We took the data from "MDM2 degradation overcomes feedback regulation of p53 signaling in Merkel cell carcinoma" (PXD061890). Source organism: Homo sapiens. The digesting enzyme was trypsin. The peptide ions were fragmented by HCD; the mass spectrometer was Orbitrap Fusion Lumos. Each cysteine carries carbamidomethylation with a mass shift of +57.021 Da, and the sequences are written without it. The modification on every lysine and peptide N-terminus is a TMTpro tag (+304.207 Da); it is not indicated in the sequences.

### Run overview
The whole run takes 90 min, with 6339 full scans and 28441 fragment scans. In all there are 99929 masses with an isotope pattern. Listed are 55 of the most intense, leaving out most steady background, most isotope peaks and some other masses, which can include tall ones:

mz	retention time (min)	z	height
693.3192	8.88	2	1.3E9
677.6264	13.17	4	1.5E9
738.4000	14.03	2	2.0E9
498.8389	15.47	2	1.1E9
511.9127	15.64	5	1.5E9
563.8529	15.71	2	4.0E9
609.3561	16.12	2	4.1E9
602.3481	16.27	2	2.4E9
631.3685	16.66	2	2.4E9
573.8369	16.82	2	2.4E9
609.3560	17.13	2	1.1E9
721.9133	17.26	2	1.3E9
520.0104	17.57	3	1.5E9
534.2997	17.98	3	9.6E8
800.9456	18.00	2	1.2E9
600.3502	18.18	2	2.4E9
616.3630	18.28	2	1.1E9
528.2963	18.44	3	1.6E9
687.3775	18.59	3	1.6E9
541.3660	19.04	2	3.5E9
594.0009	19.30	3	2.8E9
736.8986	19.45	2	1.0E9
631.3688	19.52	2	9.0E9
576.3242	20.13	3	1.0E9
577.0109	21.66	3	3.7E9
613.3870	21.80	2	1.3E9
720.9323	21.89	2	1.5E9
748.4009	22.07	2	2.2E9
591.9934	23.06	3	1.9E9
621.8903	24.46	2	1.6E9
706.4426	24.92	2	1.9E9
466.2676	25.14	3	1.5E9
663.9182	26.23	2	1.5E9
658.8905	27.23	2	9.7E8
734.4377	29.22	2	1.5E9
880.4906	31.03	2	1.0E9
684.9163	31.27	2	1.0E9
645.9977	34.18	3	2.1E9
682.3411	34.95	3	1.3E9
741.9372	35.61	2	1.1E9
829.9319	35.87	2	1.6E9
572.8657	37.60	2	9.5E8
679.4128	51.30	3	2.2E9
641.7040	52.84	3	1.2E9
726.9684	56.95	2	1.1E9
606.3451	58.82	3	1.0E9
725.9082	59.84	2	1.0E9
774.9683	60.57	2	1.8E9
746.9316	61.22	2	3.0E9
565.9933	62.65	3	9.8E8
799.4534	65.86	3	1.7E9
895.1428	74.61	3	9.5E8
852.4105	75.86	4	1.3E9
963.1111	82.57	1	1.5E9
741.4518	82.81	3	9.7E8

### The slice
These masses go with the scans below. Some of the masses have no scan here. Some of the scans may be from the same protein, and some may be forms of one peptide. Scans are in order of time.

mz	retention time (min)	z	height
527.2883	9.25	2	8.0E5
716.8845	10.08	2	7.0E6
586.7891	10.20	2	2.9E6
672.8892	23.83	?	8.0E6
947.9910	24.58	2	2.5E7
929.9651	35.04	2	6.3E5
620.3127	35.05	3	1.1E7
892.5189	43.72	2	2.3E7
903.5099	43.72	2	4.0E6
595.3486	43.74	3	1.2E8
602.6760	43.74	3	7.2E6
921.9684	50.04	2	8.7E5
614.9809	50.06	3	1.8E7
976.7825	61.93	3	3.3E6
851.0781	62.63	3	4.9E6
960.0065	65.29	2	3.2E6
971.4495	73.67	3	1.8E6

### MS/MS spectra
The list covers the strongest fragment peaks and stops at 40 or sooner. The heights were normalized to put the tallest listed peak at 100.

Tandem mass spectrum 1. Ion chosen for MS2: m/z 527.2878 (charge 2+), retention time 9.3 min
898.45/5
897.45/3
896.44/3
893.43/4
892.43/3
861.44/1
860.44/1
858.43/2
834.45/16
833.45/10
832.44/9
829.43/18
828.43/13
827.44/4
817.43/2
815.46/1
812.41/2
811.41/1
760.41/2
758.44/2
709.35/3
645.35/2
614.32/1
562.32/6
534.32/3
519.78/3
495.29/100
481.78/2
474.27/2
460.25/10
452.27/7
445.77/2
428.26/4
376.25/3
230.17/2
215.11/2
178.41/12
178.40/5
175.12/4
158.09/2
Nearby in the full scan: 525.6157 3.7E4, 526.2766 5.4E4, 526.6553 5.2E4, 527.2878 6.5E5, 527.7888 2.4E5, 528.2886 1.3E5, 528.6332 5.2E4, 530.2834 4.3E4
Peak identities:
* 175.12 = y1
* 376.25 = b1
* 562.32 = b3
* 709.35 = b4
* 158.09 = y1-NH3
* 215.11 = y2-NH3
* 428.26 = y4-CH4SO
* 614.32 = y6-CH4SO
* 645.35 = b4-CH4SO
* 758.44 = b5-CH4SO
* 815.46 = b6-CH4SO
* 861.44 = b6-H2O
* 534.32 = a3
* 495.29 = prec-CH4SO++
Peptide call: AGEM(+15.99)LGR [fairly high]
From: N-acetyl-D-glucosamine kinase (NAGK, Q9UJ70)

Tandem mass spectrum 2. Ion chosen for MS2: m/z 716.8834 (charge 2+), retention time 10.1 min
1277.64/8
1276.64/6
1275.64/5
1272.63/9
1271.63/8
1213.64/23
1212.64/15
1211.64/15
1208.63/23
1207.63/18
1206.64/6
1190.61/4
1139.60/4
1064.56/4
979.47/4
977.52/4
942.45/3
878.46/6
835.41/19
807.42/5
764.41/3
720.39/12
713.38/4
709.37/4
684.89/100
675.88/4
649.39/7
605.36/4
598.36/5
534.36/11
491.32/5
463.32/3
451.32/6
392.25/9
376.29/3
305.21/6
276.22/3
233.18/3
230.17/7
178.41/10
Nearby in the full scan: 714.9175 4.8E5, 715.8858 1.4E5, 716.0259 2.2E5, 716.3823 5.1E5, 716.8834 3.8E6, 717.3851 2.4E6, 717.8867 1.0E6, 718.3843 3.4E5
Peak identities:
* 451.32 = y1
* 598.36 = y2
* 713.38 = y3
* 942.45 = y5
* 392.25 = b1
* 491.32 = b2
* 605.36 = b3
* 720.39 = b4
* 835.41 = b5
* 534.36 = y2-CH4SO
* 649.39 = y3-CH4SO
* 764.41 = y4-CH4SO
* 878.46 = y5-CH4SO
* 977.52 = y6-CH4SO
* 463.32 = a2
* 807.42 = a5
* 684.89 = prec-CH4SO++
* 305.21 = tag ion
Peptide call: SVNDDM(+15.99)K [high]
From: Mediator of RNA polymerase II transcription subunit 14 (MED14, O60244)

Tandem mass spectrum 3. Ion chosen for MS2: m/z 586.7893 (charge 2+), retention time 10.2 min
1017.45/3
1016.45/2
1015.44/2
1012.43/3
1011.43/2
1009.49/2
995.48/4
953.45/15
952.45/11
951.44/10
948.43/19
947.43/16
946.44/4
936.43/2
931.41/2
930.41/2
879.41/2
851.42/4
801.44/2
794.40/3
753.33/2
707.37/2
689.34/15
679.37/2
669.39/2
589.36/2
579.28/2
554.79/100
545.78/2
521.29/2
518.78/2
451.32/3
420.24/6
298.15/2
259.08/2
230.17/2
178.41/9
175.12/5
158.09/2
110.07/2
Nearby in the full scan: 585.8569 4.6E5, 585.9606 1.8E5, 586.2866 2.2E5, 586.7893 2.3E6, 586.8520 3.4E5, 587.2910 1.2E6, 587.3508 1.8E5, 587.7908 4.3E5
Peak identities:
* 175.12 = y1
* 753.33 = y6
* 420.24 = b1
* 521.29 = b2
* 707.37 = b3
* 794.40 = b4
* 851.42 = b5
* 158.09 = y1-NH3
* 689.34 = y6-CH4SO
* 679.37 = a3
* 554.79 = prec-CH4SO++
Peptide call: DTWSGM(+15.99)R [fairly high]
From: Ribosome biogenesis protein BMS1 homolog (BMS1, Q14692)

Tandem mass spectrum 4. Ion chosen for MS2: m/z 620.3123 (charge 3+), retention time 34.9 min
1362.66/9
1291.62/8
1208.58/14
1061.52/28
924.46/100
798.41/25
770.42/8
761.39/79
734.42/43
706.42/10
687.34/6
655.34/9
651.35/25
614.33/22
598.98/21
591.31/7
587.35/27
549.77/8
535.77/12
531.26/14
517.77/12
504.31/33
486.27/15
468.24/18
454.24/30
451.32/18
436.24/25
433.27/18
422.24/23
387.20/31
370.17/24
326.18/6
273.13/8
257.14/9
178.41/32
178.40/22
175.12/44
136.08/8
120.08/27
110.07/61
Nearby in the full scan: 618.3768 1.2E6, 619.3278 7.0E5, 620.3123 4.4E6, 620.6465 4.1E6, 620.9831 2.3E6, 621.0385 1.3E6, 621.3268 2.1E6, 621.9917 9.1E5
Peak identities:
* 175.12 = y1
* 387.20 = y3
* 486.27 = y4
* 614.33 = y5
* 761.39 = y6
* 924.46 = y7
* 1061.52 = y8
* 531.26 = y8++
* 1208.58 = y9
* 433.27 = b1
* 504.31 = b2
* 651.35 = b3
* 798.41 = b4
* 468.24 = b5++
* 549.77 = b6++
* 687.34 = b8++
* 370.17 = y3-NH3
* 1291.62 = y10-CH4SO
* 1362.66 = y11-CH4SO
* 587.35 = b3-CH4SO
* 734.42 = b4-CH4SO
* 770.42 = a4
* 598.98 = prec-CH4SO+++
* 110.07 = imm. H
* 120.08 = imm. F
* 136.08 = imm. Y
Peptide call: QAM(+15.99)FHYFQVPDR [high]
From: N-acetyl-D-glucosamine kinase (NAGK, Q9UJ70)

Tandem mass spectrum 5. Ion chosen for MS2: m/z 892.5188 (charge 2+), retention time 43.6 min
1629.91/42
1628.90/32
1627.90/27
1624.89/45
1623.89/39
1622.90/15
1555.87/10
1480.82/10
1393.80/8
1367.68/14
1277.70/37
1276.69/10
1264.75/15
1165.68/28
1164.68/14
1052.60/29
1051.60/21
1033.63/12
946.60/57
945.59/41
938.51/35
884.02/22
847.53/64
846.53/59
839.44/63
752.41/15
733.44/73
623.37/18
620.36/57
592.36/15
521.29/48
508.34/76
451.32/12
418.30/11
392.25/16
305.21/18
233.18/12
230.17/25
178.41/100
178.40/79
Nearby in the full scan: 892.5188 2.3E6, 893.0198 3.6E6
Peak identities:
* 451.32 = y1
* 508.34 = y2
* 623.37 = y3
* 752.41 = y4
* 839.44 = y5
* 938.51 = y6
* 1051.60 = y7
* 1164.68 = y8
* 392.25 = b1
* 521.29 = b2
* 620.36 = b3
* 733.44 = b4
* 846.53 = b5
* 945.59 = b6
* 1276.69 = b9
* 592.36 = a3
* 305.21 = tag ion
* 847.53 = b5 isotope
Peptide call: SEVLLVSEDGK [high]
From: N-acetyl-D-glucosamine kinase (NAGK, Q9UJ70)

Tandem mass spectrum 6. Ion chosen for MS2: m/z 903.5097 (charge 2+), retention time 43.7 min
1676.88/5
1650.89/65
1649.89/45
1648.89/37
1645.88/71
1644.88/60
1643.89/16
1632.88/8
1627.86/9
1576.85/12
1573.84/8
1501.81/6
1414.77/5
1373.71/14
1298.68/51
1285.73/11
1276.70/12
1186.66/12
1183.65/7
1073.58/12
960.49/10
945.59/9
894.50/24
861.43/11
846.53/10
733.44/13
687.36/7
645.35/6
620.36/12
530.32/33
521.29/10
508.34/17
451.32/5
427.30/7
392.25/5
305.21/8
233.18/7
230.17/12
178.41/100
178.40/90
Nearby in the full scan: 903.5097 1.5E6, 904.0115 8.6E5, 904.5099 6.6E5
Against scan 5, this peptide measures about 21.98 Da heavier. Recurring here: that scan's b1, b2, b3, b4, b5, b6, y1 and y2. Shifted by that mass: scan 5's b9 to 1298.68, y5 to 861.43, y6 to 960.49, y7 to 1073.58, y8 to 1186.66.
Peak identities:
* 451.32 = y1
* 508.34 = y2
* 861.43 = y5
* 960.49 = y6
* 1073.58 = y7
* 1186.66 = y8
* 1285.73 = y9
* 1414.77 = y10
* 392.25 = b1
* 521.29 = b2
* 620.36 = b3
* 733.44 = b4
* 846.53 = b5
* 945.59 = b6
* 1183.65 = b8
* 1298.68 = b9
* 894.50 = prec-H2O++
* 305.21 = tag ion
Peptide call: SEVLLVSEDGK + a sodium ion in place of a proton (+21.982 Da) (site open) [fairly high]
From: N-acetyl-D-glucosamine kinase (NAGK, Q9UJ70)

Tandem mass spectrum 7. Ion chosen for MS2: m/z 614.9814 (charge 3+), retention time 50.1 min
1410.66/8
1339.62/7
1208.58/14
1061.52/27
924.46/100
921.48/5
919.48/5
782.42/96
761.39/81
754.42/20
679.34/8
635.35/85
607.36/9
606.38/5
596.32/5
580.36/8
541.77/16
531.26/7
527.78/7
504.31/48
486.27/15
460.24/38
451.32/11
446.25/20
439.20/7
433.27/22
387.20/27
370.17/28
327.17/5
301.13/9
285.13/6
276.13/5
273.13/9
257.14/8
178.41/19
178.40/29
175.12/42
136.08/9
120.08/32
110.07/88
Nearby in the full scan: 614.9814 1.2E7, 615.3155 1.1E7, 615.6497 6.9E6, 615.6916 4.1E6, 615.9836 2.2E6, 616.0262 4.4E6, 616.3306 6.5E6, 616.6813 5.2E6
Against scan 4, the neutral mass is about 15.99 Da lighter. Shared peaks include that scan's y1, y3, y4, y6, y7, y8, y8++ and y9. Moved by the same mass, divided by the ion's charge: scan 4's b3 to 635.35, b4 to 782.42, b5++ to 460.24, b6++ to 541.77, b8++ to 679.34.
Peak identities:
* 175.12 = y1
* 387.20 = y3
* 486.27 = y4
* 761.39 = y6
* 924.46 = y7
* 1061.52 = y8
* 531.26 = y8++
* 1208.58 = y9
* 1339.62 = y10
* 1410.66 = y11
* 433.27 = b1
* 504.31 = b2
* 635.35 = b3
* 782.42 = b4
* 919.48 = b5
* 460.24 = b5++
* 541.77 = b6++
* 679.34 = b8++
* 370.17 = y3-NH3
* 596.32 = y5-H2O
* 607.36 = a3
* 754.42 = a4
* 257.14 = internal FH-CO
* 273.13 = internal HY-CO
* 276.13 = internal FQ
* 285.13 = internal FH
* 301.13 = internal HY
* 439.20 = internal YFQ
* 110.07 = imm. H
* 120.08 = imm. F
* 136.08 = imm. Y
Peptide call: QAMFHYFQVPDR [high]
From: N-acetyl-D-glucosamine kinase (NAGK, Q9UJ70)

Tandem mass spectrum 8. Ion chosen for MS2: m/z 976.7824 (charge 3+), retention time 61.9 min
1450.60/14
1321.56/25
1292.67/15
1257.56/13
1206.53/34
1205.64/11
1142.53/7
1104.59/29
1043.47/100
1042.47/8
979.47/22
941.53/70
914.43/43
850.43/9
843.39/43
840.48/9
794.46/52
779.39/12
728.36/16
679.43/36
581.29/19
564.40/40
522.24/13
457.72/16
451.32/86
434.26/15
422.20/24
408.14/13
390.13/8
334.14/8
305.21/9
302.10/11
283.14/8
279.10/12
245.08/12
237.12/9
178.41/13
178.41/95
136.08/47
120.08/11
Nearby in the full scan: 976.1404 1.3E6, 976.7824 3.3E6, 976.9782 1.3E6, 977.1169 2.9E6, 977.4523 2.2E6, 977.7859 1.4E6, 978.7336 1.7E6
Peak identities:
* 451.32 = y1
* 564.40 = y2
* 679.43 = y3
* 794.46 = y4
* 941.53 = y5
* 1104.59 = y6
* 1205.64 = y7
* 1292.67 = y8
* 434.26 = b1
* 581.29 = b2
* 728.36 = b3
* 843.39 = b4
* 914.43 = b5
* 1043.47 = b6
* 1206.53 = b7
* 1321.56 = b8
* 1450.60 = b9
* 779.39 = b4-CH4SO
* 850.43 = b5-CH4SO
* 979.47 = b6-CH4SO
* 1142.53 = b7-CH4SO
* 1257.56 = b8-CH4SO
* 245.08 = internal DE
* 279.10 = internal YD
* 302.10 = internal DEG
* 334.14 = internal FDA
* 390.13 = internal EYD-H2O
* 408.14 = internal EYD
* 120.08 = imm. F
* 136.08 = imm. Y
* 305.21 = tag ion
Peptide call: EM(+15.99)FDAEYDEGESTYFDDLK [high]
From: Ribosome biogenesis protein BMS1 homolog (BMS1, Q14692)

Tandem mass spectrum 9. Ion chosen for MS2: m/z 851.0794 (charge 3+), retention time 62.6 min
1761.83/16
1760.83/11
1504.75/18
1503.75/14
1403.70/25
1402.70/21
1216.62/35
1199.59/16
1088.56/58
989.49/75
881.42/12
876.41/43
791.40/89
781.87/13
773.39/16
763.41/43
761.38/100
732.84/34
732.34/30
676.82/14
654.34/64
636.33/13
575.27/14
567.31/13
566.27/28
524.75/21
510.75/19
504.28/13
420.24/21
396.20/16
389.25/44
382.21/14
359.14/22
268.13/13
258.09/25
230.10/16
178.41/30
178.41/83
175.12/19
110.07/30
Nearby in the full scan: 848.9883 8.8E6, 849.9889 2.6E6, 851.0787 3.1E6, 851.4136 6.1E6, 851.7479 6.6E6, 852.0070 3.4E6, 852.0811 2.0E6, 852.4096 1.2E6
Peak identities:
* 175.12 = y1
* 389.25 = y3
* 504.28 = y4
* 761.38 = y7
* 876.41 = y8
* 989.49 = y9
* 1088.56 = y10
* 1216.62 = y11
* 1402.70 = y12
* 1503.75 = y13
* 1760.83 = y15
* 420.24 = b1
* 567.31 = b2
* 654.34 = b3
* 791.40 = b4
* 396.20 = b4++
* 524.75 = b6++
* 575.27 = b7++
* 732.34 = b9++
* 781.87 = b10++
* 1199.59 = y11-NH3
* 636.33 = b3-H2O
* 773.39 = b4-H2O
* 566.27 = b7-H2O++
* 763.41 = a4
* 230.10 = internal PC-CO
* 258.09 = internal PC
* 359.14 = internal PCT
* 110.07 = imm. H
* 732.84 = b9++ isotope
* 1403.70 = y12 isotope
* 1504.75 = y13 isotope
* 1761.83 = y15 isotope
Peptide call: DFSHPCTWQVLDGAEDTLR [high]
From: Haloacid dehalogenase-like hydrolase domain-containing protein 3 (HDHD3, Q9BSH5)

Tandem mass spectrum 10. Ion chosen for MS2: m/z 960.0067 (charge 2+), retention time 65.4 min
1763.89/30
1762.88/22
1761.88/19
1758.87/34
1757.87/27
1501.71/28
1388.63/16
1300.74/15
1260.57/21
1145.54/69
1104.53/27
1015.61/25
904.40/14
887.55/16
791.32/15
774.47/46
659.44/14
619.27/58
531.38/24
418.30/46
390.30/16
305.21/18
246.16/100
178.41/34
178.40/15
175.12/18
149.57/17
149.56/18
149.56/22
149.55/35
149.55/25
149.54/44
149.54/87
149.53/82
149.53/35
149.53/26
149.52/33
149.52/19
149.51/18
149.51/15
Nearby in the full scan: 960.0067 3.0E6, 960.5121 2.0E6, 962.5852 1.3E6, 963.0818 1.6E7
Peak identities:
* 175.12 = y1
* 246.16 = y2
* 619.27 = y5
* 791.32 = y7
* 904.40 = y8
* 1145.54 = y10
* 1260.57 = y11
* 1388.63 = y12
* 1501.71 = y13
* 418.30 = b1
* 531.38 = b2
* 659.44 = b3
* 774.47 = b4
* 887.55 = b5
* 1015.61 = b6
* 1300.74 = b9
* 390.30 = a1
* 305.21 = tag ion
Peptide call: LLQDLQLGDEEDAR [high]
From: Ribosome biogenesis protein BMS1 homolog (BMS1, Q14692)

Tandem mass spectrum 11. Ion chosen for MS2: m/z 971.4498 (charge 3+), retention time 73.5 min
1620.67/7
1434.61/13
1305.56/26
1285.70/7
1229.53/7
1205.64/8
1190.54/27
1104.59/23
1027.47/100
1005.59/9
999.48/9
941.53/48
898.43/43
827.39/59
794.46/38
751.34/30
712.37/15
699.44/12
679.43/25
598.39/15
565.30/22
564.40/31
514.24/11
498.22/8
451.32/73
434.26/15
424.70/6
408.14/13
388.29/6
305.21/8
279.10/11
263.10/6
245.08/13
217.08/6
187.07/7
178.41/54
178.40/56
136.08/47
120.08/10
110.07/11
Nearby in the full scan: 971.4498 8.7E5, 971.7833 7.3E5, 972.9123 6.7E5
Relative to scan 8, this peptide measures about 16.00 Da lighter. Shared peaks include scan 8's b1, y1, y2, y3, y4, y5, y6 and y7. Moved by the same mass: that scan's b2 to 565.30, b3 to 712.37, b4 to 827.39, b5 to 898.43, b6 to 1027.47.
Peak identities:
* 451.32 = y1
* 564.40 = y2
* 679.43 = y3
* 794.46 = y4
* 941.53 = y5
* 1104.59 = y6
* 1205.64 = y7
* 434.26 = b1
* 565.30 = b2
* 712.37 = b3
* 827.39 = b4
* 898.43 = b5
* 1027.47 = b6
* 1190.54 = b7
* 1305.56 = b8
* 1434.61 = b9
* 1620.67 = b11
* 999.48 = a6
* 187.07 = internal DA
* 217.08 = internal ES
* 245.08 = internal DE
* 263.10 = internal FD
* 279.10 = internal YD
* 408.14 = internal EYD
* 120.08 = imm. F
* 136.08 = imm. Y
* 305.21 = tag ion
Peptide call: EMFDAEYDEGESTYFDDLK [high]
From: Ribosome biogenesis protein BMS1 homolog (BMS1, Q14692)

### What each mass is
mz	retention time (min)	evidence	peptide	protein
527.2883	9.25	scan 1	AGEM(+15.99)LGR	NAGK
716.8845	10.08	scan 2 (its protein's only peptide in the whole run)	SVNDDM(+15.99)K	MED14 (rests on one peptide)
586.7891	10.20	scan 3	DTWSGM(+15.99)R	BMS1
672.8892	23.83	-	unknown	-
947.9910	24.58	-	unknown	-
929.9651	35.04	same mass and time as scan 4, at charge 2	QAM(+15.99)FHYFQVPDR	NAGK
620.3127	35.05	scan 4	QAM(+15.99)FHYFQVPDR	NAGK
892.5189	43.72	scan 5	SEVLLVSEDGK	NAGK
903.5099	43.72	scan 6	SEVLLVSEDGK with a sodium ion in place of a proton (+21.982 Da) (unlocalised)	NAGK
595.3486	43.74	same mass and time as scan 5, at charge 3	SEVLLVSEDGK	NAGK
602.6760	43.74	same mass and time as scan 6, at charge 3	SEVLLVSEDGK with a sodium ion in place of a proton (+21.982 Da) (unlocalised)	NAGK
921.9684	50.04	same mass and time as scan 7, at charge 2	QAMFHYFQVPDR	NAGK
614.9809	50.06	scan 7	QAMFHYFQVPDR	NAGK
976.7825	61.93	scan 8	EM(+15.99)FDAEYDEGESTYFDDLK	BMS1
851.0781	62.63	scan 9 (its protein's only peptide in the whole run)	DFSHPCTWQVLDGAEDTLR	HDHD3 (rests on one peptide)
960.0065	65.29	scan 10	LLQDLQLGDEEDAR	BMS1
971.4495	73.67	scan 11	EMFDAEYDEGESTYFDDLK	BMS1

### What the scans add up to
- Scans 1, 4, 5, 6 and 7: 3 peptides of N-acetyl-D-glucosamine kinase (NAGK, Q9UJ70). These scans cover residues 15-25, 186-197 and 238-244 of its 344 residues.
- Scans 3, 8, 10 and 11: 3 peptides of Ribosome biogenesis protein BMS1 homolog (BMS1, Q14692). These scans cover residues 25-38, 834-852 and 1124-1130 of its 1282 residues.